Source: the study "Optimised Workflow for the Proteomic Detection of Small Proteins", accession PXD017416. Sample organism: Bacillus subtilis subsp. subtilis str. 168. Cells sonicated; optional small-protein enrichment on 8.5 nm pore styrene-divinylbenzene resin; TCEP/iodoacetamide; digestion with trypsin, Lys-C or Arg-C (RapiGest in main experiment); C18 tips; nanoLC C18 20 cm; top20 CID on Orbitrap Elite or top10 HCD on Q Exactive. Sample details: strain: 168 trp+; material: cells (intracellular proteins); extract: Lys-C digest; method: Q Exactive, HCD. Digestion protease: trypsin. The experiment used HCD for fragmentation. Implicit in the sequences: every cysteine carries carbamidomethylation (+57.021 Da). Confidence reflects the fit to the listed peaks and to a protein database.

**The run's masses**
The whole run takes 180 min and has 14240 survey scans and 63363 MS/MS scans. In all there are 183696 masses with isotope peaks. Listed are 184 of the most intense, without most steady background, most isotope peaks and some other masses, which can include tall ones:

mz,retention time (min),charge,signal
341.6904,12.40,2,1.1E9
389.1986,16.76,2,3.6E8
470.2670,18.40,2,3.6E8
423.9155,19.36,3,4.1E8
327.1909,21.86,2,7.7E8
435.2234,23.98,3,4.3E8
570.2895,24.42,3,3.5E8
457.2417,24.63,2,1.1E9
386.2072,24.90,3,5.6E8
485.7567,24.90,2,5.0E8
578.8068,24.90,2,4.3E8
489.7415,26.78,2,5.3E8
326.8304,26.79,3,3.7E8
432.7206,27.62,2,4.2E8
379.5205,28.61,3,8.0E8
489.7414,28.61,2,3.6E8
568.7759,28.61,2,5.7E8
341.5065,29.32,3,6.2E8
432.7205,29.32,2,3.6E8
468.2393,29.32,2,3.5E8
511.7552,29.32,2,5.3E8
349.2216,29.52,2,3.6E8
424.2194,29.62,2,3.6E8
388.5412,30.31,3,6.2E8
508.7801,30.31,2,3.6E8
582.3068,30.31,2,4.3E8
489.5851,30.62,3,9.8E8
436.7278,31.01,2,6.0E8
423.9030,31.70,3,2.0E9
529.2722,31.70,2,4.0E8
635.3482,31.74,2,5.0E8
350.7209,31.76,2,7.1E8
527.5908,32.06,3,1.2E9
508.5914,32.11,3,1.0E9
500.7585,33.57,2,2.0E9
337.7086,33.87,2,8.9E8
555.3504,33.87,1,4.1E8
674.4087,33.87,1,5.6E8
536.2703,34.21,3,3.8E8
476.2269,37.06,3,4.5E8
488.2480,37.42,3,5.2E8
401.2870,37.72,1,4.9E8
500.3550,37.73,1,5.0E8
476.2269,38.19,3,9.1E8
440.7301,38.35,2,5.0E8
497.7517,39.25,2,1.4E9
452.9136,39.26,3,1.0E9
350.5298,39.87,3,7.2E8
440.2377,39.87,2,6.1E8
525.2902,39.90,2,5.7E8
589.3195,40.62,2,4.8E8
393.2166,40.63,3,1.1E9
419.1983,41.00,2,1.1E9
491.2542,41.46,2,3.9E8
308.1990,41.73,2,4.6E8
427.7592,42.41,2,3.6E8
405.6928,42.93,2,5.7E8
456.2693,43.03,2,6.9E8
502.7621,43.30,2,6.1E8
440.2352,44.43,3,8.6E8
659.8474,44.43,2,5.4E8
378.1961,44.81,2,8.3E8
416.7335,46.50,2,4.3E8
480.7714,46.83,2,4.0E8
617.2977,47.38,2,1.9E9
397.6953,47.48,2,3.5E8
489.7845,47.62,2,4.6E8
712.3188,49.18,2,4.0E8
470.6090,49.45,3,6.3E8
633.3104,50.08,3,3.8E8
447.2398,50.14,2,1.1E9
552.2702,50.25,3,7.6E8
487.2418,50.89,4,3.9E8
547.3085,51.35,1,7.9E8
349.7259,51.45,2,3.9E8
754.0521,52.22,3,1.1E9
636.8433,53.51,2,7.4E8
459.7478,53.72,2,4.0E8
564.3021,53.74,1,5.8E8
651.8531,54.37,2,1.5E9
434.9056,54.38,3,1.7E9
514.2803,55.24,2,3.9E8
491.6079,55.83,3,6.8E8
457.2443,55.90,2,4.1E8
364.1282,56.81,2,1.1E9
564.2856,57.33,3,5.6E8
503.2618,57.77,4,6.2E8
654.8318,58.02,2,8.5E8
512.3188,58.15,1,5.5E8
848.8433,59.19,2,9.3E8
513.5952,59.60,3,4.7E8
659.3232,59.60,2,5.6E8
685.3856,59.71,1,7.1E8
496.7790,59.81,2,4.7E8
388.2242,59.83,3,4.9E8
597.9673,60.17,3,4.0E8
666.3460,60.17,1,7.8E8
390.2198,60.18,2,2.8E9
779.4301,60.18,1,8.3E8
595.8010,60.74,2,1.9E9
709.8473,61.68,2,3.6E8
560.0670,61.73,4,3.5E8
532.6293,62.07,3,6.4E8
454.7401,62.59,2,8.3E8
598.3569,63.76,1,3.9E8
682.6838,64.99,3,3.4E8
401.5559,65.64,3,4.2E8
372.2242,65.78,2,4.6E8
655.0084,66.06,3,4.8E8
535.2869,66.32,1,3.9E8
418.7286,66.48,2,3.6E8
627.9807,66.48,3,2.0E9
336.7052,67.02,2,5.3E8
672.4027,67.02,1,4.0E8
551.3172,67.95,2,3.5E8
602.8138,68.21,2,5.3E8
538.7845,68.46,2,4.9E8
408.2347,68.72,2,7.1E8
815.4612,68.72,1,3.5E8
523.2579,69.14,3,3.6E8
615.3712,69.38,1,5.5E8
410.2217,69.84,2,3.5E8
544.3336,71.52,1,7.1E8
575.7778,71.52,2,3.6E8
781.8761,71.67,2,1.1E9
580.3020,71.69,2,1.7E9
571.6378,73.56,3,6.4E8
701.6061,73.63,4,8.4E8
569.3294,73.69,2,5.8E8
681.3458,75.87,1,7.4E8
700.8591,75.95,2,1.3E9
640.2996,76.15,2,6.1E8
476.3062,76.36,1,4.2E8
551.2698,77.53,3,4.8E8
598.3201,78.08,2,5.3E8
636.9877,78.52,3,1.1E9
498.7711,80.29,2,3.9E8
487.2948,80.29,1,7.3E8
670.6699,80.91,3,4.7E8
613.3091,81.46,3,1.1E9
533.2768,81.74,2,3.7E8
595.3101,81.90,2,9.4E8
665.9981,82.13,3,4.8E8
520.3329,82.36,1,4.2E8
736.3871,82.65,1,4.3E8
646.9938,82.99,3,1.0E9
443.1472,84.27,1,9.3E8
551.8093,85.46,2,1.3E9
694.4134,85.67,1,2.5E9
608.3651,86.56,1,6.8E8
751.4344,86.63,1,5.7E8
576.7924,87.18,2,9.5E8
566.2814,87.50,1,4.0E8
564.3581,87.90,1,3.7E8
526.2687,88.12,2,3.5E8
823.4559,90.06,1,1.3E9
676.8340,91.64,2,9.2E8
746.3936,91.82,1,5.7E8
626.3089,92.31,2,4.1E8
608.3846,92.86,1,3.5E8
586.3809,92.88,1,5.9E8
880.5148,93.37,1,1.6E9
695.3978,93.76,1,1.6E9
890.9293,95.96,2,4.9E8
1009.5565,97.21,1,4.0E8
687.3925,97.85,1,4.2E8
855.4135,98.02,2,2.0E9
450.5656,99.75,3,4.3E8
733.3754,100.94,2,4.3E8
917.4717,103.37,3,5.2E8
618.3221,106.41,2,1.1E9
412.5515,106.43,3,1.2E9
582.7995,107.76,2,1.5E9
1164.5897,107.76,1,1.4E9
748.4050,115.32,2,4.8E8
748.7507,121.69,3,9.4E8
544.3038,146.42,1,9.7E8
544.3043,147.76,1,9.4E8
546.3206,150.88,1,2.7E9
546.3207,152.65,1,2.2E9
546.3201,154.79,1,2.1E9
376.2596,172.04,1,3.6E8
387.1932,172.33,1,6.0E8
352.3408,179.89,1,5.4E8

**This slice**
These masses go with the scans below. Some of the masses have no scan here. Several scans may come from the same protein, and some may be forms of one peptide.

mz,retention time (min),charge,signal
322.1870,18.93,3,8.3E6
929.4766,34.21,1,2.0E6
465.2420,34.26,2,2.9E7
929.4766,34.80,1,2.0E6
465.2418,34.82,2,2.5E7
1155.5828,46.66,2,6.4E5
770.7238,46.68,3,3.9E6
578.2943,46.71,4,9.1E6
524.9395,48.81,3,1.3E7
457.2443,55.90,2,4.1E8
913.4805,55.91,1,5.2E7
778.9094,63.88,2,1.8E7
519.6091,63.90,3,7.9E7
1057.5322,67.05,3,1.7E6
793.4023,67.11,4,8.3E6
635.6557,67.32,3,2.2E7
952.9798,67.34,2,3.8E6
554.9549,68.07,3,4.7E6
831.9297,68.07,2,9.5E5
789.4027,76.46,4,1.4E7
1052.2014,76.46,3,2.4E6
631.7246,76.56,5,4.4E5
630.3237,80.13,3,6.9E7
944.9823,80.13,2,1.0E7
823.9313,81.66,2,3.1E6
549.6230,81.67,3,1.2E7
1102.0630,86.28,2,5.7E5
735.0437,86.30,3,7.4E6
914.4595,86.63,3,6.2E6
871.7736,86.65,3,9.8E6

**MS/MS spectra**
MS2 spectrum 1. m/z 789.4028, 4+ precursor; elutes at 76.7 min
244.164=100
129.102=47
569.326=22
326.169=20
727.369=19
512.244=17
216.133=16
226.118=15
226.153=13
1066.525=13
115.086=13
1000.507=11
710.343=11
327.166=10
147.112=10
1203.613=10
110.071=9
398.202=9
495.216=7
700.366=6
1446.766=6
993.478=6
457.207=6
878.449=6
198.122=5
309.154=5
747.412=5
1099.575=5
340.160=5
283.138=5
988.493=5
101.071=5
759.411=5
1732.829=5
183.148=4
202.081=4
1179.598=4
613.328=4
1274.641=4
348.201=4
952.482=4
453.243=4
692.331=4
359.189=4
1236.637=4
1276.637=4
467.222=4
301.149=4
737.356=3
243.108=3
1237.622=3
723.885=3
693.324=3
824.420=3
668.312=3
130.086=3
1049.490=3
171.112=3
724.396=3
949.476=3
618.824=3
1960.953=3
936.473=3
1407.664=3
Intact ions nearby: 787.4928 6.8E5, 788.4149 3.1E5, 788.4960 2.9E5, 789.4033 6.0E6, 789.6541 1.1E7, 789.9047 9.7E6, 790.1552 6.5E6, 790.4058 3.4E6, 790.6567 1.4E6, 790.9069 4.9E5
Candidate: SKPTQANPQGGISNQEAPIHVSNVMPLDPK (99%)
Source protein: Large ribosomal subunit protein uL24 (rplX, P0CI78)
Labelled peaks:
147.112,y1
244.164,y2
359.189,y3
569.326,y5
700.366,y6
1000.507,y9
1099.575,y10
1236.637,y11
618.824,y11 2+
1446.766,y13
723.885,y13 2+
759.411,y14 2+
988.493,y18 2+
216.133,b2
613.328,b6
727.369,b7
824.420,b8
952.482,b9
1066.525,b11
1179.598,b12
129.102,y1-H2O
130.086,y1-NH3
226.153,y2-H2O
936.473,y17-NH3 2+
198.122,b2-H2O
710.343,b7-NH3
1049.490,b11-NH3
171.112,GI internal
202.081,SN internal
226.118,PQ internal
243.108,NQ internal
283.138,ANP internal
301.149,TQA internal
309.154,PTQ-H2O internal
326.169,PLD internal
327.166,PTQ internal
340.160,NPQ internal
348.201,PIH internal
398.202,PTQA internal
453.243,PQGGI internal
457.207,MPLD internal
512.244,PTQAN internal
101.071,Imm-Q
110.071,Imm-H

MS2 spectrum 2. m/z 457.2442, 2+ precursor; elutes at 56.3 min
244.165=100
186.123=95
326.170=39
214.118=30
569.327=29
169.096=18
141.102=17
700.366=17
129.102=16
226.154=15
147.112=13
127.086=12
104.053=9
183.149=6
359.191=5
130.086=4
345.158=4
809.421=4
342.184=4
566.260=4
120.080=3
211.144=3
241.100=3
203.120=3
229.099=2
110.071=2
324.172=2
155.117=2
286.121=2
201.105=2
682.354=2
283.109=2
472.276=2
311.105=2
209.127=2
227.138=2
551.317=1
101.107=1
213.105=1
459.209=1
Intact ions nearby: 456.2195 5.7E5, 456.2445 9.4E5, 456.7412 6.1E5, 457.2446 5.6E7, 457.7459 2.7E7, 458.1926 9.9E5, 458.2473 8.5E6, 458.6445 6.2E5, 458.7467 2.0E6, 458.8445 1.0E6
Against scan 1, the neutral mass is about 2241.11 Da lighter. Recurring here: scan 1's y1, y2, y3, y5 and y6.
Candidate: NVMPLDPK (99%)
Source protein: Large ribosomal subunit protein uL24 (rplX, P0CI78)
Labelled peaks:
147.112,y1
244.165,y2
359.191,y3
472.276,y4
569.327,y5
700.366,y6
214.118,b2
345.158,b3
129.102,y1-H2O
130.086,y1-NH3
226.154,y2-H2O
227.138,y2-NH3
551.317,y5-H2O
682.354,y6-H2O
186.123,a2
183.149,PL-CO internal
201.105,MP-CO internal
211.144,PL internal
229.099,MP internal
326.170,PLD internal
342.184,MPL internal
101.107,Imm-K
104.053,Imm-M

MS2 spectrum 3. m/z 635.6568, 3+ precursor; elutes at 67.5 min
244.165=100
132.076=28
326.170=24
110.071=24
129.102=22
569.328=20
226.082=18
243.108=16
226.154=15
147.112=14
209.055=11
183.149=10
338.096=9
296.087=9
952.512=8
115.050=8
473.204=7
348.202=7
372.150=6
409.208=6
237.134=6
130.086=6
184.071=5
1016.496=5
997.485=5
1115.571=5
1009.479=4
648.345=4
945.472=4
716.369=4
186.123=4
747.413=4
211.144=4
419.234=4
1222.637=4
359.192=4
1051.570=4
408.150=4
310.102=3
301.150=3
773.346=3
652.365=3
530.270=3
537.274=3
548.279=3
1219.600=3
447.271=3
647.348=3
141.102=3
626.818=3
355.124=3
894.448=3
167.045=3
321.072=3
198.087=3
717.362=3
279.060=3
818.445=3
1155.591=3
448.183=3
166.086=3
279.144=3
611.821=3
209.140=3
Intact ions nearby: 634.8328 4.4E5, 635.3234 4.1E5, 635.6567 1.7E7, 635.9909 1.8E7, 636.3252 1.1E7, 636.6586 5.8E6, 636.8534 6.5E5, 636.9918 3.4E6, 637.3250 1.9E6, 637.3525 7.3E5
Relative to scan 2, this peptide measures about 991.47 Da heavier. Recurring here: that scan's y1, y2, y3 and y5.
Candidate: NQEAPIHVSNVM(+15.99)PLDPK (99%)
Source protein: Large ribosomal subunit protein uL24 (rplX, P0CI78)
Labelled peaks:
147.112,y1
244.165,y2
359.192,y3
569.328,y5
716.369,y6
1016.496,y9
1115.571,y10
626.818,y11 2+
243.108,b2
372.150,b3
129.102,y1-H2O
130.086,y1-NH3
226.154,y2-H2O
652.365,y6-CH4SO
952.512,y9-CH4SO
1051.570,y10-CH4SO
226.082,b2-NH3
355.124,b3-NH3
183.149,PI-CO internal
209.140,HV-CO internal
211.144,PI internal
237.134,HV internal
301.150,VSN internal
326.170,PLD internal
348.202,PIH internal
447.271,PIHV internal
448.183,SNVM(+15.99) internal
473.204,M(+15.99)PLD internal
648.345,PIHVSN internal
110.071,Imm-H

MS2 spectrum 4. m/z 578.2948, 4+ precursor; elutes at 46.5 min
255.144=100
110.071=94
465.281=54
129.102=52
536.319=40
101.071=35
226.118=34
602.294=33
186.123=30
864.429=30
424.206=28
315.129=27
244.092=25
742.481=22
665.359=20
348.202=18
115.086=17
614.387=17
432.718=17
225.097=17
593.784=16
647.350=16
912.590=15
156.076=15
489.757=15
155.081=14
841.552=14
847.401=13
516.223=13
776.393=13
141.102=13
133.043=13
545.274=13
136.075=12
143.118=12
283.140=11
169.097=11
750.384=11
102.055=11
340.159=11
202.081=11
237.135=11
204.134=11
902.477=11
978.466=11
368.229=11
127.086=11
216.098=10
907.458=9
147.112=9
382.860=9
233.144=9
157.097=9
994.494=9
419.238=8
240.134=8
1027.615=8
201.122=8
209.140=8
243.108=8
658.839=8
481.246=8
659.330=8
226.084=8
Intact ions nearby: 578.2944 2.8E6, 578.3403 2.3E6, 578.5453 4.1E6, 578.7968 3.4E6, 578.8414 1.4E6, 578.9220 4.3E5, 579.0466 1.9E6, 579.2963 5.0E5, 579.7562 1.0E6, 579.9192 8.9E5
Candidate: HSKPTQANPQGGISNQEAPIHV (99%)
Source protein: Large ribosomal subunit protein uL24 (rplX, P0CI78)
Labelled peaks:
255.144,y2
368.229,y3
465.281,y4
233.144,y4 2+
536.319,y5
665.359,y6
907.458,y8
994.494,y9
225.097,b2
750.384,b7
864.429,b8
432.718,b8 2+
481.246,b9 2+
545.274,b10 2+
382.860,b11 3+
602.294,b12 2+
658.839,b13 2+
237.135,y2-H2O
647.350,y6-H2O
776.393,y7-NH3
847.401,b8-NH3
424.206,b8-NH3 2+
593.784,b12-NH3 2+
141.102,AP-CO internal
169.097,AP internal
201.122,IS internal
202.081,SN internal
226.118,PQ internal
243.108,NQ internal
283.140,ANP internal
340.159,NPQ internal
348.202,PIH internal
419.238,APIH internal
101.071,Imm-Q
102.055,Imm-E
110.071,Imm-H

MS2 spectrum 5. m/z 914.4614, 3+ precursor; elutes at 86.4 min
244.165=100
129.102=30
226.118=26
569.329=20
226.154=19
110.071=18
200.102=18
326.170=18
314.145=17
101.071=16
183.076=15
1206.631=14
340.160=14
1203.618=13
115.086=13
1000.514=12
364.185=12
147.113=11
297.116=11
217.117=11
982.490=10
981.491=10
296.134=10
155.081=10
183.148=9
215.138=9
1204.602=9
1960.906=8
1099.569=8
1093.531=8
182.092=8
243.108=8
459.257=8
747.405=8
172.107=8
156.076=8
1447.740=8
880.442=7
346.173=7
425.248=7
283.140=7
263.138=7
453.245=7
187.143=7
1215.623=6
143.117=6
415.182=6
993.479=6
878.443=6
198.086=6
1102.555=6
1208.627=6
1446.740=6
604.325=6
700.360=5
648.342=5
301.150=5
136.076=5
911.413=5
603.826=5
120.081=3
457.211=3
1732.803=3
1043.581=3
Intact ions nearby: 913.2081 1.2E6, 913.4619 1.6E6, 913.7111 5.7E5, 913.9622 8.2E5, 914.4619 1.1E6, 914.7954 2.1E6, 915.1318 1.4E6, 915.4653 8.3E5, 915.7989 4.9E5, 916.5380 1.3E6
Compared with scan 1, the neutral mass is about 413.22 Da lighter. Recurring here: that scan's y1, y2, y5, y9 and y10. Moved by the same mass: scan 1's b6 to 200.102 (b2 here), b7 to 314.145 (b3 here).
Candidate: QANPQGGISNQEAPIHVSNVMPLDPK (90%)
Source protein: Large ribosomal subunit protein uL24 (rplX, P0CI78)
Labelled peaks:
147.113,y1
244.165,y2
569.329,y5
1000.514,y9
1099.569,y10
200.102,b2
314.145,b3
129.102,y1-H2O
226.154,y2-H2O
182.092,b2-H2O
183.076,b2-NH3
296.134,b3-H2O
297.116,b3-NH3
101.071,a1
172.107,a2
226.118,PQ internal
243.108,NQ internal
283.140,ANP internal
301.150,VSN internal
326.170,PLD internal
340.160,NPQ internal
453.245,PQGGI internal
457.211,MPLD internal
648.342,PIHVSN internal
110.071,Imm-H

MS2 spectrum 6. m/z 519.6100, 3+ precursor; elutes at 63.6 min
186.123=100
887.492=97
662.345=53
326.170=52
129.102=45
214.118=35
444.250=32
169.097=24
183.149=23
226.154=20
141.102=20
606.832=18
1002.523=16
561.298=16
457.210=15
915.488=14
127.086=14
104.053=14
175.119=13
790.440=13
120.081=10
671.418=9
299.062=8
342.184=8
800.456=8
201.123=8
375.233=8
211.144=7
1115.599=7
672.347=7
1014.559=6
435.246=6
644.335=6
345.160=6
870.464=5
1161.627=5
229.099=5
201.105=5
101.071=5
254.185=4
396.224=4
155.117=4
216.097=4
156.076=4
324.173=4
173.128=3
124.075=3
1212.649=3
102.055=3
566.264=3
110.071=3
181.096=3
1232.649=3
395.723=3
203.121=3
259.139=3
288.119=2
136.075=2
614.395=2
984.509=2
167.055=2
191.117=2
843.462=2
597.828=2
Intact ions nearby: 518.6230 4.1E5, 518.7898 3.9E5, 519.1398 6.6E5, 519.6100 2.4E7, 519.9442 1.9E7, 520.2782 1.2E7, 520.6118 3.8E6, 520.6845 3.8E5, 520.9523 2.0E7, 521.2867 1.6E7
Compared with scan 2, this peptide measures about 643.33 Da heavier. Recurring here: scan 2's b2 and b3. Moved by the same mass: that scan's y1 to 790.440 (y7 here), y2 to 887.492 (y8 here), y3 to 1002.523 (y9 here), y4 to 1115.599 (y10 here), y5 to 1212.649 (y11 here).
Candidate: NVMPLDPKTGEVTR (99%)
Source protein: Large ribosomal subunit protein uL24 (rplX, P0CI78)
Labelled peaks:
175.119,y1
375.233,y3
561.298,y5
662.345,y6
790.440,y7
395.723,y7 2+
887.492,y8
444.250,y8 2+
1002.523,y9
1115.599,y10
1212.649,y11
606.832,y11 2+
672.347,y12 2+
214.118,b2
345.160,b3
259.139,y2-NH3
644.335,y6-H2O
870.464,y8-NH3
435.246,y8-H2O 2+
984.509,y9-H2O
597.828,y11-H2O 2+
186.123,a2
173.128,VT-CO internal
183.149,PL-CO internal
201.105,MP-CO internal
201.123,VT internal
211.144,PL internal
226.154,PK internal
229.099,MP internal
288.119,TGE internal
326.170,PLD internal
342.184,MPL internal
457.210,MPLD internal
102.055,Imm-E
104.053,Imm-M

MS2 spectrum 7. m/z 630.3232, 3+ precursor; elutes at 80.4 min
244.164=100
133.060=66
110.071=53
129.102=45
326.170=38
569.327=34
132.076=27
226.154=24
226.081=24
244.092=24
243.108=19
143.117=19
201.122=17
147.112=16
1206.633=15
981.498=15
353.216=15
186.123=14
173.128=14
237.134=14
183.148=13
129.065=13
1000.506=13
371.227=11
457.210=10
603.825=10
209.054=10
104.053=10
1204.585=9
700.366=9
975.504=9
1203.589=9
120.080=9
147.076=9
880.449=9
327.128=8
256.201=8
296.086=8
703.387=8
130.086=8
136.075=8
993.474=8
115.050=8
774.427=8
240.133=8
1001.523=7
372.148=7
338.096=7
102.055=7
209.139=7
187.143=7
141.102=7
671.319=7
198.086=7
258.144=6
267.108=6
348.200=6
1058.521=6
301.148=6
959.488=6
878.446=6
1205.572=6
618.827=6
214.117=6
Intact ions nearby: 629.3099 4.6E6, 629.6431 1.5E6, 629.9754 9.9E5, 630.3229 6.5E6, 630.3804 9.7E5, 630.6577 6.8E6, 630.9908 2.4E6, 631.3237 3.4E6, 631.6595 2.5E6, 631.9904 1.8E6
Against scan 3, this peptide measures about 16.00 Da lighter. Recurring here: that scan's b2, b3, y1, y2 and y5. Shifted by that mass: scan 3's y6 to 700.366, y9 to 1000.506.
Candidate: NQEAPIHVSNVMPLDPK (99%)
Source protein: Large ribosomal subunit protein uL24 (rplX, P0CI78)
Labelled peaks:
147.112,y1
244.164,y2
569.327,y5
700.366,y6
1000.506,y9
243.108,b2
372.148,b3
129.102,y1-H2O
130.086,y1-NH3
226.154,y2-H2O
226.081,b2-NH3
301.148,VSN internal
326.170,PLD internal
348.200,PIH internal
457.210,MPLD internal
102.055,Imm-E
104.053,Imm-M
110.071,Imm-H

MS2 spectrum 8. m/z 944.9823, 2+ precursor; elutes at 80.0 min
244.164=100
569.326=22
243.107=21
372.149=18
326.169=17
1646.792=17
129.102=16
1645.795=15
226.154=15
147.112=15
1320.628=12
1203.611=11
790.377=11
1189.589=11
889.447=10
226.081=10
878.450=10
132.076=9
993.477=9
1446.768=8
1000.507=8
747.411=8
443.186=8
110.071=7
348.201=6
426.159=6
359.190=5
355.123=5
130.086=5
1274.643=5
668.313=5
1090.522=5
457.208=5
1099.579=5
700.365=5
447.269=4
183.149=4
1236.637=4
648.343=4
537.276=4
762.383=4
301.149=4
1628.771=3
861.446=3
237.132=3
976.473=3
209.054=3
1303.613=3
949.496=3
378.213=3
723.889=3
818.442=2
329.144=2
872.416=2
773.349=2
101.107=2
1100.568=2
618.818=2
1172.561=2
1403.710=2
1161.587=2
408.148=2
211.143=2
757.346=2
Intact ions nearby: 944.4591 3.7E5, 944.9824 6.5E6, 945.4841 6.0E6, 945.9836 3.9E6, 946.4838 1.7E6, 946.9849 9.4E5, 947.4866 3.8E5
Same neutral mass as scan 7, in a different charge state and at about the same time. Recurring here: that scan's b2, b3, y1, y2, y5, y6 and y9.
Candidate: NQEAPIHVSNVMPLDPK (99%)
Source protein: Large ribosomal subunit protein uL24 (rplX, P0CI78)
Labelled peaks:
147.112,y1
244.164,y2
359.190,y3
569.326,y5
700.365,y6
1000.507,y9
1099.579,y10
1236.637,y11
618.818,y11 2+
1446.768,y13
723.889,y13 2+
243.107,b2
372.149,b3
443.186,b4
790.377,b7
889.447,b8
976.473,b9
1090.522,b10
1189.589,b11
1320.628,b12
1645.795,b15
129.102,y1-H2O
130.086,y1-NH3
226.154,y2-H2O
226.081,b2-NH3
355.123,b3-NH3
426.159,b4-NH3
773.349,b7-NH3
872.416,b8-NH3
1172.561,b11-NH3
1303.613,b12-NH3
1628.771,b15-NH3
762.383,a7
861.446,a8
1161.587,a11
183.149,PI-CO internal
211.143,PI internal
237.132,HV internal
301.149,VSN internal
326.169,PLD internal
329.144,QEA internal
348.201,PIH internal
447.269,PIHV internal
457.208,MPLD internal
648.343,PIHVSN internal
101.107,Imm-K
110.071,Imm-H
1646.792,b15 M+1

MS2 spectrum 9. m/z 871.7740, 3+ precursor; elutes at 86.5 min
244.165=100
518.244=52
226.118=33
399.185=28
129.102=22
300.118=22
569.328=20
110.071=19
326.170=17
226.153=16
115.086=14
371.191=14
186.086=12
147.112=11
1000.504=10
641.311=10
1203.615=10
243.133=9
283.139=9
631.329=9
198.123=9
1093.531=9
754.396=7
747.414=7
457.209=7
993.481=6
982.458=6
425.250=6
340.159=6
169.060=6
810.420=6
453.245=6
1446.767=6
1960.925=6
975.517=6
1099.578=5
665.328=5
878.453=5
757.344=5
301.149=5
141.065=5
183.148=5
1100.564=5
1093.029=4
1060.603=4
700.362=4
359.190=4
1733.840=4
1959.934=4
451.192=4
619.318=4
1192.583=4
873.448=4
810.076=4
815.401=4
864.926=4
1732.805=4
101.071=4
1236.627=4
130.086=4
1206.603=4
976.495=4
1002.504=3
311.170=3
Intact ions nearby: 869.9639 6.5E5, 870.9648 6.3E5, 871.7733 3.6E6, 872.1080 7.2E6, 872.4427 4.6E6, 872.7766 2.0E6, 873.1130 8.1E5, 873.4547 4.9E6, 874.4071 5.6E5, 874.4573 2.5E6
Compared with scan 5, this peptide measures about 128.06 Da lighter. The two peak together, so the shorter may have broken off the longer in the ion source. Shared peaks include scan 5's y1, y2, y5, y9 and y10. Shifted by that mass: scan 5's b3 to 186.086 (b2 here).
Candidate: ANPQGGISNQEAPIHVSNVMPLDPK (90%)
Source protein: Large ribosomal subunit protein uL24 (rplX, P0CI78)
Labelled peaks:
147.112,y1
244.165,y2
359.190,y3
569.328,y5
700.362,y6
1000.504,y9
1099.578,y10
1236.627,y11
1446.767,y13
810.076,y23 3+
186.086,b2
283.139,b3
129.102,y1-H2O
130.086,y1-NH3
226.153,y2-H2O
1093.531,y21-NH3 2+
169.060,b2-NH3
451.192,b5-NH3
301.149,VSN internal
326.170,PLD internal
340.159,NPQ internal
453.245,PQGGI internal
457.209,MPLD internal
101.071,Imm-Q
110.071,Imm-H

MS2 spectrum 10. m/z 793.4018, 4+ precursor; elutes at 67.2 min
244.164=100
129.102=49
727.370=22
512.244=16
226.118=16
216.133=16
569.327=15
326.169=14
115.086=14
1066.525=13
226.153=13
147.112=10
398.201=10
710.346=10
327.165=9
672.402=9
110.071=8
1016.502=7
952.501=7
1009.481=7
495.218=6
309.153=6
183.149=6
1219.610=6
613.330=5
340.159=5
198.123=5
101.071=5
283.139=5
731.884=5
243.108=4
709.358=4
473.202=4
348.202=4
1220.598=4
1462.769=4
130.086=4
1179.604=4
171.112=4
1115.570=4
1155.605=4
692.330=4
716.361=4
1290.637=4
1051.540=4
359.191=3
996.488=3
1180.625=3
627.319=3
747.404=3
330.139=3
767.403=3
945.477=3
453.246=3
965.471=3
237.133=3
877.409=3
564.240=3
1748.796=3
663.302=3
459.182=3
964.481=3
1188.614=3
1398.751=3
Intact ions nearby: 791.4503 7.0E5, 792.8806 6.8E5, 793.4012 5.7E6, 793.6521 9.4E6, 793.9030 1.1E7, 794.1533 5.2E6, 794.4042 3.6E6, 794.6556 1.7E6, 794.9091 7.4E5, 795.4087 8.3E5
Relative to scan 1, the neutral mass is about 16.00 Da heavier. The peaks in common include that scan's b6, b7, b11, b12, y1, y2, y3 and y5. Moved by the same mass, divided by the ion's charge: that scan's y6 to 716.361, y9 to 1016.502, y10 to 1115.570, y13 to 1462.769, y13 2+ to 731.884.
Candidate: SKPTQANPQGGISNQEAPIHVSNVM(+15.99)PLDPK (99%)
Source protein: Large ribosomal subunit protein uL24 (rplX, P0CI78)
Labelled peaks:
147.112,y1
244.164,y2
359.191,y3
569.327,y5
716.361,y6
1016.502,y9
1115.570,y10
1462.769,y13
731.884,y13 2+
767.403,y14 2+
996.488,y18 2+
216.133,b2
613.330,b6
727.370,b7
1066.525,b11
1179.604,b12
129.102,y1-H2O
130.086,y1-NH3
226.153,y2-H2O
952.501,y9-CH4SO
198.123,b2-H2O
709.358,b7-H2O
710.346,b7-NH3
1219.610,b24-NH3 2+
171.112,GI internal
226.118,PQ internal
237.133,HV internal
243.108,NQ internal
283.139,ANP internal
309.153,PTQ-H2O internal
326.169,PLD internal
327.165,PTQ internal
330.139,SNQ internal
340.159,NPQ internal
348.202,PIH internal
398.201,PTQA internal
453.246,PQGGI internal
459.182,SNQE internal
473.202,M(+15.99)PLD internal
512.244,PTQAN internal
101.071,Imm-Q
110.071,Imm-H

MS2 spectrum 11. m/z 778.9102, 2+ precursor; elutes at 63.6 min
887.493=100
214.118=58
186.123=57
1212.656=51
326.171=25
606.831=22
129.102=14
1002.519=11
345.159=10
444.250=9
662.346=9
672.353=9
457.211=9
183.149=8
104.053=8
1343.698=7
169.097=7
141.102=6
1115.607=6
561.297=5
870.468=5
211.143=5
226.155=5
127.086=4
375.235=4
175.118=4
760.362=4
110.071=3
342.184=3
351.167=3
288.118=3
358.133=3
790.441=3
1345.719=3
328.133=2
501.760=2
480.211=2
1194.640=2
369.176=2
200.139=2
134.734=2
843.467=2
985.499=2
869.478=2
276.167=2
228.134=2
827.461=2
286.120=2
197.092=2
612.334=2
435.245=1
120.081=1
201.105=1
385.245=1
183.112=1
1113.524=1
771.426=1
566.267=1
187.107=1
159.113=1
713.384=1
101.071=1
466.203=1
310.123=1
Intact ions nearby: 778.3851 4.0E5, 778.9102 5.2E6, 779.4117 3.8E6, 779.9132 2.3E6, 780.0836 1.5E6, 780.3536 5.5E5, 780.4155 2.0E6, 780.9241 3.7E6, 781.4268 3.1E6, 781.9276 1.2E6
The same neutral mass as scan 6, at another charge and at about the same time. Shared peaks include that scan's y7, y8, y8 2+, y9, y10, y11, y11 2+ and y12 2+.
Candidate: NVMPLDPKTGEVTR (99%)
Source protein: Large ribosomal subunit protein uL24 (rplX, P0CI78)
Labelled peaks:
175.118,y1
276.167,y2
375.235,y3
561.297,y5
662.346,y6
790.441,y7
887.493,y8
444.250,y8 2+
1002.519,y9
501.760,y9 2+
1115.607,y10
1212.656,y11
606.831,y11 2+
1343.698,y12
672.353,y12 2+
214.118,b2
345.159,b3
869.478,y8-H2O
870.468,y8-NH3
435.245,y8-H2O 2+
985.499,y9-NH3
1194.640,y11-H2O
197.092,b2-NH3
328.133,b3-NH3
186.123,a2
183.149,PL-CO internal
211.143,PL internal
226.155,PK internal
288.118,TGE internal
326.171,PLD internal
342.184,MPL internal
457.211,MPLD internal
612.334,PKTGEV internal
104.053,Imm-M

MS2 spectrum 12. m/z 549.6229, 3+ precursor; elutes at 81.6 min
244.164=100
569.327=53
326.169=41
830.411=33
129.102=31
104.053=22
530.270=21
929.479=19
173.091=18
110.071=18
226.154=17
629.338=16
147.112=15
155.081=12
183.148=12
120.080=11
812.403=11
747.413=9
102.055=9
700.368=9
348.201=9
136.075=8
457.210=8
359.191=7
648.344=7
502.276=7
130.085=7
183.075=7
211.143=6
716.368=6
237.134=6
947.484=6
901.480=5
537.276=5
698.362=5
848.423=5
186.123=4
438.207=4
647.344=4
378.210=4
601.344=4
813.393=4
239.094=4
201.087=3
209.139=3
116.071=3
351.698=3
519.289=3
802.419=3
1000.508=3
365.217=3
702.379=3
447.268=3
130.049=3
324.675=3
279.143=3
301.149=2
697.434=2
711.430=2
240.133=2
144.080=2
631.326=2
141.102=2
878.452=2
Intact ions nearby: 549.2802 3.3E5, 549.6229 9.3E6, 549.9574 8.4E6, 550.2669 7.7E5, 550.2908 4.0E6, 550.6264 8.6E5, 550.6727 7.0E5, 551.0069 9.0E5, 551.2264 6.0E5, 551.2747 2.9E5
Compared with scan 7, this peptide measures about 242.10 Da lighter. The peaks in common include that scan's y1, y2, y5, y6 and y9.
Candidate: EAPIHVSNVMPLDPK (99%)
Source protein: Large ribosomal subunit protein uL24 (rplX, P0CI78)
Labelled peaks:
147.112,y1
244.164,y2
359.191,y3
569.327,y5
700.368,y6
1000.508,y9
201.087,b2
647.344,b6
848.423,b8
947.484,b9
129.102,y1-H2O
130.085,y1-NH3
226.154,y2-H2O
183.075,b2-H2O
530.270,b5-H2O
629.338,b6-H2O
716.368,b7-H2O
830.411,b8-H2O
929.479,b9-H2O
102.055,a1
173.091,a2
183.148,PI-CO internal
209.139,HV-CO internal
211.143,PI internal
237.134,HV internal
301.149,VSN internal
326.169,PLD internal
348.201,PIH internal
438.207,HVSN internal
447.268,PIHV internal
457.210,MPLD internal
648.344,PIHVSN internal
104.053,Imm-M
110.071,Imm-H

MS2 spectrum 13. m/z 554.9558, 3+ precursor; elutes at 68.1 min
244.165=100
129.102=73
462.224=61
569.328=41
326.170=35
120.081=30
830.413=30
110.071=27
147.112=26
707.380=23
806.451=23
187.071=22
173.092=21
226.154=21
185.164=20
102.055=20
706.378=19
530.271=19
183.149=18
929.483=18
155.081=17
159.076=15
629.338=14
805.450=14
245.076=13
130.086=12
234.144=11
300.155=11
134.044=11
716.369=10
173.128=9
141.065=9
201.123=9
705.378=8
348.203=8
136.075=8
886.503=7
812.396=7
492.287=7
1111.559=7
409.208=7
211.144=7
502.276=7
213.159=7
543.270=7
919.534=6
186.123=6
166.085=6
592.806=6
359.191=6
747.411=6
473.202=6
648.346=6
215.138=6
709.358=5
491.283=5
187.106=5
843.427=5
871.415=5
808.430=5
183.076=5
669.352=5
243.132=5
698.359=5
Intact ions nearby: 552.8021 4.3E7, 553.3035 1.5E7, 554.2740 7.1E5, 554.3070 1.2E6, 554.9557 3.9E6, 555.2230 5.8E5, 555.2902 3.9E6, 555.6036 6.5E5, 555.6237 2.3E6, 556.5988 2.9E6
Compared with scan 12, this peptide measures about 16.00 Da heavier. Recurring here: that scan's y1, y2, y3 and y5. Moved by the same mass: that scan's y6 to 716.369.
Candidate: EAPIHVSNVM(+15.99)PLDPK (90%)
Source protein: Large ribosomal subunit protein uL24 (rplX, P0CI78)
Labelled peaks:
147.112,y1
244.165,y2
359.191,y3
569.328,y5
716.369,y6
129.102,y1-H2O
130.086,y1-NH3
226.154,y2-H2O
698.359,y6-H2O
183.076,b2-H2O
530.271,b5-H2O
629.338,b6-H2O
830.413,b8-H2O
102.055,a1
173.092,a2
326.170,PLD internal
348.203,PIH internal
473.202,M(+15.99)PLD internal
648.346,PIHVSN internal
110.071,Imm-H

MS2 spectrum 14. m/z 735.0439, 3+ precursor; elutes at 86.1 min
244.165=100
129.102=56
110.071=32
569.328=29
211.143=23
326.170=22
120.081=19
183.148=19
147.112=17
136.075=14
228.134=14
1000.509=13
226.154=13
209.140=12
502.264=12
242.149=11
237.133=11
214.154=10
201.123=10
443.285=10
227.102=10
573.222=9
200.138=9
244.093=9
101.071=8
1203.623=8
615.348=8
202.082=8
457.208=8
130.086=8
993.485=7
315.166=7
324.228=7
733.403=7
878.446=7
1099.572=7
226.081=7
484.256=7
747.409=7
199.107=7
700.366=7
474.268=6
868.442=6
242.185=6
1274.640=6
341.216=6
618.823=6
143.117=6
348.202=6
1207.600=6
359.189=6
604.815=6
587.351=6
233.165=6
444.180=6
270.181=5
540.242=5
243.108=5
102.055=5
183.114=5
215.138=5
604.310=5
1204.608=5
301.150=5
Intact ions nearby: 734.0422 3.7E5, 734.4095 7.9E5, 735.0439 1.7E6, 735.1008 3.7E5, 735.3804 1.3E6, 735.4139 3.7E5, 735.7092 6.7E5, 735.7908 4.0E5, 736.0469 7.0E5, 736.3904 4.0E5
Compared with scan 8, the neutral mass is about 314.16 Da heavier. Recurring here: scan 8's y1, y2, y3, y5, y6, y9, y10 and y11 2+.
Candidate: GGISNQEAPIHVSNVMPLDPK (99%)
Source protein: Large ribosomal subunit protein uL24 (rplX, P0CI78)
Labelled peaks:
147.112,y1
244.165,y2
359.189,y3
569.328,y5
700.366,y6
1000.509,y9
1099.572,y10
618.823,y11 2+
228.134,b3
315.166,b4
129.102,y1-H2O
130.086,y1-NH3
226.154,y2-H2O
540.242,b6-NH3
200.138,a3
301.150,VSN internal
326.170,PLD internal
348.202,PIH internal
457.208,MPLD internal
101.071,Imm-Q
102.055,Imm-E
110.071,Imm-H

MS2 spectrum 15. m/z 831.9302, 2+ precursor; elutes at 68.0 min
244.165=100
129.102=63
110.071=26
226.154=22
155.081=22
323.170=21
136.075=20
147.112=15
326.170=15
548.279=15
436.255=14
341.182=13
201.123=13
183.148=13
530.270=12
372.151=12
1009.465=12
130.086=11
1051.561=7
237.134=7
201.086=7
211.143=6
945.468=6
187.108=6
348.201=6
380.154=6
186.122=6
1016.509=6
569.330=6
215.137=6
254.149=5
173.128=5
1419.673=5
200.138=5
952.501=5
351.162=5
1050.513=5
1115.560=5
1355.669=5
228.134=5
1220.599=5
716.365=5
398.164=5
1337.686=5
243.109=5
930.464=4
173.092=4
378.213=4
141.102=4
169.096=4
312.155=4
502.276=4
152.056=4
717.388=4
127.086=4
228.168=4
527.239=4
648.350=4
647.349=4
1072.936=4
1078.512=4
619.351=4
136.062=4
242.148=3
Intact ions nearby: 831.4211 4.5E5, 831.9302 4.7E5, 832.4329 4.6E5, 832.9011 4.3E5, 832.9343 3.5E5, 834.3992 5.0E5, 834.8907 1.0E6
The same neutral mass as scan 13, at another charge and at about the same time. The peaks in common include that scan's y1, y2, y5 and y6.
Candidate: EAPIHVSNVM(+15.99)PLDPK (99%)
Source protein: Large ribosomal subunit protein uL24 (rplX, P0CI78)
Labelled peaks:
147.112,y1
244.165,y2
569.330,y5
716.365,y6
1016.509,y9
1115.560,y10
201.086,b2
548.279,b5
647.349,b6
1419.673,b13
129.102,y1-H2O
130.086,y1-NH3
226.154,y2-H2O
341.182,y3-H2O
952.501,y9-CH4SO
530.270,b5-H2O
930.464,b9-NH3
173.092,a2
619.351,a6
326.170,PLD internal
348.201,PIH internal
110.071,Imm-H

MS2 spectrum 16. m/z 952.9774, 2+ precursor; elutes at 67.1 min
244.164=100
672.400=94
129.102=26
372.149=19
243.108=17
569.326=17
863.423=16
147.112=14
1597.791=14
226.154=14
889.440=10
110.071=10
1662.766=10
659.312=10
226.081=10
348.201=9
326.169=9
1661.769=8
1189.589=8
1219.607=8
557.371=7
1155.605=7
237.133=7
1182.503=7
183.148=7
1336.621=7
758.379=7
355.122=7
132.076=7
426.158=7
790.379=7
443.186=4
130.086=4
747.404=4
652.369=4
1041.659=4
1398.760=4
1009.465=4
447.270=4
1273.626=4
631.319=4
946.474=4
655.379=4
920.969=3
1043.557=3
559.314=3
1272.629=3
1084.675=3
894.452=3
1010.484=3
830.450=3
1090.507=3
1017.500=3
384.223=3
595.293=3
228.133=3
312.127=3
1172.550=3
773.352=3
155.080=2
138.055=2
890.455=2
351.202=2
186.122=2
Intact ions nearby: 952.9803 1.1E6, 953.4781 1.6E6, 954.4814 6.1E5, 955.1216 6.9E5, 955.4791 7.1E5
The same neutral mass as scan 3, at another charge and at about the same time. The peaks in common include that scan's b2, b3, y1, y2 and y5.
Candidate: NQEAPIHVSNVM(+15.99)PLDPK (99%)
Source protein: Large ribosomal subunit protein uL24 (rplX, P0CI78)
Labelled peaks:
147.112,y1
244.164,y2
569.326,y5
243.108,b2
372.149,b3
443.186,b4
790.379,b7
889.440,b8
1189.589,b11
595.293,b11 2+
1336.621,b12
129.102,y1-H2O
130.086,y1-NH3
226.154,y2-H2O
1398.760,y13-CH4SO
226.081,b2-NH3
355.122,b3-NH3
426.158,b4-NH3
773.352,b7-NH3
1272.629,b12-CH4SO
1597.791,b15-CH4SO
920.969,prec-CH4SO 2+
237.133,HV internal
326.169,PLD internal
348.201,PIH internal
447.270,PIHV internal
110.071,Imm-H
1273.626,b12-CH4SO M+1

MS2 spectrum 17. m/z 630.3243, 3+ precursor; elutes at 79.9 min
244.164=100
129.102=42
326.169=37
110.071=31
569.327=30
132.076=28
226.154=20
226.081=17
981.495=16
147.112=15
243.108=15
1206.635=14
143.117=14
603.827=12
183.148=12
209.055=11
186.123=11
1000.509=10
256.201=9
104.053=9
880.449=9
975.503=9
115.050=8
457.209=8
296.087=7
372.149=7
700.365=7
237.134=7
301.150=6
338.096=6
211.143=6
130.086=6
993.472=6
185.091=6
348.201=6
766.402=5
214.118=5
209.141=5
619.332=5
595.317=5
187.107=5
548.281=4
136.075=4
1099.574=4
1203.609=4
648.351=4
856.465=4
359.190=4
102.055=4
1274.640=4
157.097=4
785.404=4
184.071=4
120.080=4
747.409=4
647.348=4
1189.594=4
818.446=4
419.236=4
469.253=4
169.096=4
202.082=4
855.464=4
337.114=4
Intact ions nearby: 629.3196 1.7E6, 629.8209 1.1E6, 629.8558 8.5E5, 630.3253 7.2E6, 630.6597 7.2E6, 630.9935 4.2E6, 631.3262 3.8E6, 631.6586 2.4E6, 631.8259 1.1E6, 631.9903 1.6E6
Same neutral mass as scan 8, at another charge and at about the same time. Recurring here: that scan's b11, y1, y2, y3, y5, y6, y9 and y10.
Candidate: NQEAPIHVSNVMPLDPK (99%)
Source protein: Large ribosomal subunit protein uL24 (rplX, P0CI78)
Labelled peaks:
147.112,y1
244.164,y2
359.190,y3
569.327,y5
700.365,y6
1000.509,y9
1099.574,y10
243.108,b2
372.149,b3
1189.594,b11
129.102,y1-H2O
130.086,y1-NH3
226.154,y2-H2O
226.081,b2-NH3
301.150,VSN internal
326.169,PLD internal
348.201,PIH internal
419.236,APIH internal
457.209,MPLD internal
102.055,Imm-E
104.053,Imm-M
110.071,Imm-H

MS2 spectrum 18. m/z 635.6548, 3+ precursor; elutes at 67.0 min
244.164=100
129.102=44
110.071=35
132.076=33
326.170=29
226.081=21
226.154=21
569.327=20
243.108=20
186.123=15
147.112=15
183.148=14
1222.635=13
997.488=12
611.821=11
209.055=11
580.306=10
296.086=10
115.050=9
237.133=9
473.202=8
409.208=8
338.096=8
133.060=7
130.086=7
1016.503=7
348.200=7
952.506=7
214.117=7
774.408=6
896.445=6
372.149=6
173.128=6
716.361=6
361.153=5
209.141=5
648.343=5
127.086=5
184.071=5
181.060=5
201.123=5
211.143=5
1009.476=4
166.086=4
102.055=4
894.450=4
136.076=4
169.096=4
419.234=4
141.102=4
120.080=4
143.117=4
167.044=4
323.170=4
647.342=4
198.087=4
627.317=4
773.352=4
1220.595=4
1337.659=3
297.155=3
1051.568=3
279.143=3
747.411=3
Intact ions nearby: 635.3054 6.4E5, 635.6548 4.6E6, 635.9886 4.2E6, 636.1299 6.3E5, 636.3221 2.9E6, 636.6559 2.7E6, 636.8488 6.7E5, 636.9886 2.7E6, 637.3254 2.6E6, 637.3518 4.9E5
The same neutral mass as scan 16, at another charge and at about the same time. The peaks in common include that scan's b2, b3, y1, y2 and y5.
Candidate: NQEAPIHVSNVM(+15.99)PLDPK (90%)
Source protein: Large ribosomal subunit protein uL24 (rplX, P0CI78)
Labelled peaks:
147.112,y1
244.164,y2
569.327,y5
716.361,y6
1016.503,y9
243.108,b2
372.149,b3
129.102,y1-H2O
130.086,y1-NH3
226.154,y2-H2O
952.506,y9-CH4SO
1051.568,y10-CH4SO
226.081,b2-NH3
773.352,b7-NH3
326.170,PLD internal
348.200,PIH internal
361.153,NVM(+15.99) internal
473.202,M(+15.99)PLD internal
648.343,PIHVSN internal
102.055,Imm-E
110.071,Imm-H

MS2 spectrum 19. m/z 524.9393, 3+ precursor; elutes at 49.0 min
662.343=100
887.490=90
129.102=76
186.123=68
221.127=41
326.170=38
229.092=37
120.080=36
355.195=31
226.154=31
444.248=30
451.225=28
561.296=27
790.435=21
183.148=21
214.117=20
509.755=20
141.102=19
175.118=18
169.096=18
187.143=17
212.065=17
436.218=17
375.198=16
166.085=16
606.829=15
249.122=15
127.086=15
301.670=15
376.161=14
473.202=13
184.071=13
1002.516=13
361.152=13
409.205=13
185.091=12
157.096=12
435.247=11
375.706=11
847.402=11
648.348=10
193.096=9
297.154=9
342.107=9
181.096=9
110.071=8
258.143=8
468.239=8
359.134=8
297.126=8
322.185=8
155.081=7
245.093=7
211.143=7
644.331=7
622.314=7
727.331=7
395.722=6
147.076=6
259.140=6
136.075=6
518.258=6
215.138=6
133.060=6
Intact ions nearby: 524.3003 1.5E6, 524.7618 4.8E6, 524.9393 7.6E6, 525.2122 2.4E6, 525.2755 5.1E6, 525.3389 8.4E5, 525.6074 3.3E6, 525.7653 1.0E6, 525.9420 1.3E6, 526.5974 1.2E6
Relative to scan 6, the neutral mass is about 15.99 Da heavier. The peaks in common include scan 6's y5, y6, y7, y7 2+, y8, y8 2+, y9 and y11 2+. Shifted by that mass: scan 6's b3 to 361.152.
Candidate: NVM(+15.99)PLDPKTGEVTR (99%)
Source protein: Large ribosomal subunit protein uL24 (rplX, P0CI78)
Labelled peaks:
175.118,y1
561.296,y5
662.343,y6
790.435,y7
395.722,y7 2+
887.490,y8
444.248,y8 2+
1002.516,y9
606.829,y11 2+
214.117,b2
361.152,b3
259.140,y2-NH3
644.331,y6-H2O
435.247,y8-H2O 2+
297.154,b3-CH4SO
622.314,b6-CH4SO
186.123,a2
326.170,PLD internal
473.202,M(+15.99)PLD internal

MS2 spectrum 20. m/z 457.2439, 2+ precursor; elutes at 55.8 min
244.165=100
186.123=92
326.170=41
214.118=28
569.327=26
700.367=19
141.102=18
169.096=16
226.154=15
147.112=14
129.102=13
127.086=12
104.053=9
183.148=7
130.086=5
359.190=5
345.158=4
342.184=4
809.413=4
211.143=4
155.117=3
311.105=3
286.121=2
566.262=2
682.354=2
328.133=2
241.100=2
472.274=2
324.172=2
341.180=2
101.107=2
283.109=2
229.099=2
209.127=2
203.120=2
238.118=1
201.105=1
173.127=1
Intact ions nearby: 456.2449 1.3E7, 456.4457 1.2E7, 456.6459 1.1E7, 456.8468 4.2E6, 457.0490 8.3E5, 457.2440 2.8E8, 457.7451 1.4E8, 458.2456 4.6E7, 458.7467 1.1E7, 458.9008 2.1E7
Same precursor as scan 2. Shared peaks include scan 2's b2, b3, y1, y2, y3, y4, y5 and y6.
Candidate: NVMPLDPK (99%)
Source protein: Large ribosomal subunit protein uL24 (rplX, P0CI78)
Labelled peaks:
147.112,y1
244.165,y2
359.190,y3
472.274,y4
569.327,y5
700.367,y6
214.118,b2
345.158,b3
129.102,y1-H2O
130.086,y1-NH3
226.154,y2-H2O
341.180,y3-H2O
682.354,y6-H2O
328.133,b3-NH3
186.123,a2
183.148,PL-CO internal
201.105,MP-CO internal
211.143,PL internal
229.099,MP internal
326.170,PLD internal
342.184,MPL internal
101.107,Imm-K
104.053,Imm-M

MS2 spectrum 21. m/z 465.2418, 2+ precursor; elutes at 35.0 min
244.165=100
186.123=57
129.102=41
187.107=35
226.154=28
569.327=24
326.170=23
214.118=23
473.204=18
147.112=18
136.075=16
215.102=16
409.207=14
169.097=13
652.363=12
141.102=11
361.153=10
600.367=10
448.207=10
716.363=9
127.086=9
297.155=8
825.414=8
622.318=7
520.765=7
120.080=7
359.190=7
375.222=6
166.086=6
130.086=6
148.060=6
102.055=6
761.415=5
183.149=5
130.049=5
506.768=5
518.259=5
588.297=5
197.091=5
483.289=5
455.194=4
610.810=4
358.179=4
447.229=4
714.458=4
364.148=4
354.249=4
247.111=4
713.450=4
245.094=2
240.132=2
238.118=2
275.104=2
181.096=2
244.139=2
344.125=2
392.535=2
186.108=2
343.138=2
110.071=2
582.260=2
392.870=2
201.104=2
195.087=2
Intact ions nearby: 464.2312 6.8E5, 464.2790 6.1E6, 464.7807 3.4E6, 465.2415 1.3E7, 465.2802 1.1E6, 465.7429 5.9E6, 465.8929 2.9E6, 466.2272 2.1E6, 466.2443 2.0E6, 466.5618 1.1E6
Relative to scan 2, the neutral mass is about 16.00 Da heavier. Shared peaks include that scan's b2, y1, y2, y3 and y5. Shifted by that mass: scan 2's b3 to 361.153, y6 to 716.363.
Candidate: NVM(+15.99)PLDPK (99%)
Source protein: Large ribosomal subunit protein uL24 (rplX, P0CI78)
Labelled peaks:
147.112,y1
244.165,y2
359.190,y3
569.327,y5
716.363,y6
214.118,b2
361.153,b3
129.102,y1-H2O
130.086,y1-NH3
226.154,y2-H2O
652.363,y6-CH4SO
197.091,b2-NH3
297.155,b3-CH4SO
343.138,b3-H2O
344.125,b3-NH3
622.318,b6-CH4SO
186.123,a2
326.170,PLD internal
358.179,M(+15.99)PL internal
473.204,M(+15.99)PLD internal

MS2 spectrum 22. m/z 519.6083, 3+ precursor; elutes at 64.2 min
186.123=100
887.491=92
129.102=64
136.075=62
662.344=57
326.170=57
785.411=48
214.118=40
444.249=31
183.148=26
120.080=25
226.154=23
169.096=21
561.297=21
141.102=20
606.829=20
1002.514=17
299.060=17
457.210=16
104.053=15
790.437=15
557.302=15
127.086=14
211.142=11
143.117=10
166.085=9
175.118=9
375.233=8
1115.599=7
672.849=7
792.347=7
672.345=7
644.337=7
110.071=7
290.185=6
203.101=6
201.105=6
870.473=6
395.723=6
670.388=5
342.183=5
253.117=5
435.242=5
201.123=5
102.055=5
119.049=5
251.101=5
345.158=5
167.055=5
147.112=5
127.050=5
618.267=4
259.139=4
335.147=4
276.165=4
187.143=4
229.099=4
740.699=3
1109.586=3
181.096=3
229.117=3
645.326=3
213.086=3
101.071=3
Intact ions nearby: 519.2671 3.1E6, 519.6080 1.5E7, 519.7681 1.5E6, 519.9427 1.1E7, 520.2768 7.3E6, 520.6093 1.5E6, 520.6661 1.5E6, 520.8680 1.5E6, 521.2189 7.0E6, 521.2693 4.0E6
The same neutral mass as scan 11, in a different charge state. Shared peaks include scan 11's y6, y7, y8, y8 2+, y9, y10, y11 2+ and y12 2+.
Candidate: NVMPLDPKTGEVTR (99%)
Source protein: Large ribosomal subunit protein uL24 (rplX, P0CI78)
Labelled peaks:
175.118,y1
276.165,y2
375.233,y3
561.297,y5
662.344,y6
790.437,y7
395.723,y7 2+
887.491,y8
444.249,y8 2+
1002.514,y9
1115.599,y10
606.829,y11 2+
672.345,y12 2+
214.118,b2
345.158,b3
259.139,y2-NH3
644.337,y6-H2O
435.242,y8-H2O 2+
186.123,a2
183.148,PL-CO internal
201.105,MP-CO internal
201.123,VT internal
211.142,PL internal
213.086,DP internal
226.154,PK internal
229.099,MP internal
229.117,LD internal
326.170,PLD internal
342.183,MPL internal
457.210,MPLD internal
102.055,Imm-E
104.053,Imm-M
672.849,y12 2+ M+1

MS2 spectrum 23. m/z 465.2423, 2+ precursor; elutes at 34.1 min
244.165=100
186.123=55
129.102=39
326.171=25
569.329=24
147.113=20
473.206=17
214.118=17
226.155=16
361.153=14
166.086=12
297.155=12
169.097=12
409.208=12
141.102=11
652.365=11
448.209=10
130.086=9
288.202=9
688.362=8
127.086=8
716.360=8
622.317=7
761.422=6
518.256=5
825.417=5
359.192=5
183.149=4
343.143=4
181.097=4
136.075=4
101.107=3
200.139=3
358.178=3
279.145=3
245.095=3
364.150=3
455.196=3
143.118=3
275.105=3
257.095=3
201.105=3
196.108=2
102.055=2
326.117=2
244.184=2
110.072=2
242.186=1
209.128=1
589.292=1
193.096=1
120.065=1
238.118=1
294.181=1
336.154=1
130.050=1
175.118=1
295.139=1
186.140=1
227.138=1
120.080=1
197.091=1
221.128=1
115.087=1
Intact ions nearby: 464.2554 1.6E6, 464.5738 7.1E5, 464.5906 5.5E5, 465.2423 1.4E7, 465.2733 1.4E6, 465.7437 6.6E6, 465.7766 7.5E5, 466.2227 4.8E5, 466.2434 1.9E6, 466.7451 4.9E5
Same precursor as scan 21. Recurring here: that scan's b2, b3, y1, y2, y3, y5 and y6.
Candidate: NVM(+15.99)PLDPK (99%)
Source protein: Large ribosomal subunit protein uL24 (rplX, P0CI78)
Labelled peaks:
147.113,y1
244.165,y2
359.192,y3
569.329,y5
716.360,y6
214.118,b2
361.153,b3
129.102,y1-H2O
130.086,y1-NH3
226.155,y2-H2O
227.138,y2-NH3
652.365,y6-CH4SO
196.108,b2-H2O
197.091,b2-NH3
297.155,b3-CH4SO
343.143,b3-H2O
622.317,b6-CH4SO
186.123,a2
245.095,M(+15.99)P internal
326.171,PLD internal
358.178,M(+15.99)PL internal
473.206,M(+15.99)PLD internal
101.107,Imm-K

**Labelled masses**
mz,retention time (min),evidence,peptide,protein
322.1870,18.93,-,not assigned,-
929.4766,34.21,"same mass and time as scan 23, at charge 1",NVM(+15.99)PLDPK,rplX
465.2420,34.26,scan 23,NVM(+15.99)PLDPK,rplX
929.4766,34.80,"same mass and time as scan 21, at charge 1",NVM(+15.99)PLDPK,rplX
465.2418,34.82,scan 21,NVM(+15.99)PLDPK,rplX
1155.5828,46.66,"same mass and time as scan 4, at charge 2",HSKPTQANPQGGISNQEAPIHV,rplX
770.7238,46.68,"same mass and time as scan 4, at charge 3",HSKPTQANPQGGISNQEAPIHV,rplX
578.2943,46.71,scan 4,HSKPTQANPQGGISNQEAPIHV,rplX
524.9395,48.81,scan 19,NVM(+15.99)PLDPKTGEVTR,rplX
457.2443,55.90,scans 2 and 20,NVMPLDPK,rplX
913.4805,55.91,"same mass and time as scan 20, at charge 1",NVMPLDPK,rplX
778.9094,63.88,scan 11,NVMPLDPKTGEVTR,rplX
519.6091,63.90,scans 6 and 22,NVMPLDPKTGEVTR,rplX
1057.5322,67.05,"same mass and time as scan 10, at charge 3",SKPTQANPQGGISNQEAPIHVSNVM(+15.99)PLDPK,rplX
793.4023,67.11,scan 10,SKPTQANPQGGISNQEAPIHVSNVM(+15.99)PLDPK,rplX
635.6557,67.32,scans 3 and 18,NQEAPIHVSNVM(+15.99)PLDPK,rplX
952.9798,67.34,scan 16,NQEAPIHVSNVM(+15.99)PLDPK,rplX
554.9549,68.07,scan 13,EAPIHVSNVM(+15.99)PLDPK,rplX
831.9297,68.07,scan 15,EAPIHVSNVM(+15.99)PLDPK,rplX
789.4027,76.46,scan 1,SKPTQANPQGGISNQEAPIHVSNVMPLDPK,rplX
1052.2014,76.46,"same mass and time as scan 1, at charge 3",SKPTQANPQGGISNQEAPIHVSNVMPLDPK,rplX
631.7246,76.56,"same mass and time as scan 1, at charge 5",SKPTQANPQGGISNQEAPIHVSNVMPLDPK,rplX
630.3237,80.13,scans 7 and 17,NQEAPIHVSNVMPLDPK,rplX
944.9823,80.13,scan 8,NQEAPIHVSNVMPLDPK,rplX
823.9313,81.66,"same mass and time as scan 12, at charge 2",EAPIHVSNVMPLDPK,rplX
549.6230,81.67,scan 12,EAPIHVSNVMPLDPK,rplX
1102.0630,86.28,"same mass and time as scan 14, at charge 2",GGISNQEAPIHVSNVMPLDPK,rplX
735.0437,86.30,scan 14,GGISNQEAPIHVSNVMPLDPK,rplX
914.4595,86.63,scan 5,QANPQGGISNQEAPIHVSNVMPLDPK,rplX
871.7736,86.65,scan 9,ANPQGGISNQEAPIHVSNVMPLDPK,rplX

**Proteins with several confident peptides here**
- Scans 1, 2, 3, 4, 5, 6, 7, 8, 9, 10, 11, 12, 13, 14, 15, 16, 17, 18, 19, 20, 21, 22 and 23: 9 peptides of Large ribosomal subunit protein uL24 (rplX, P0CI78). These scans cover residues 44-80 of its 103 residues.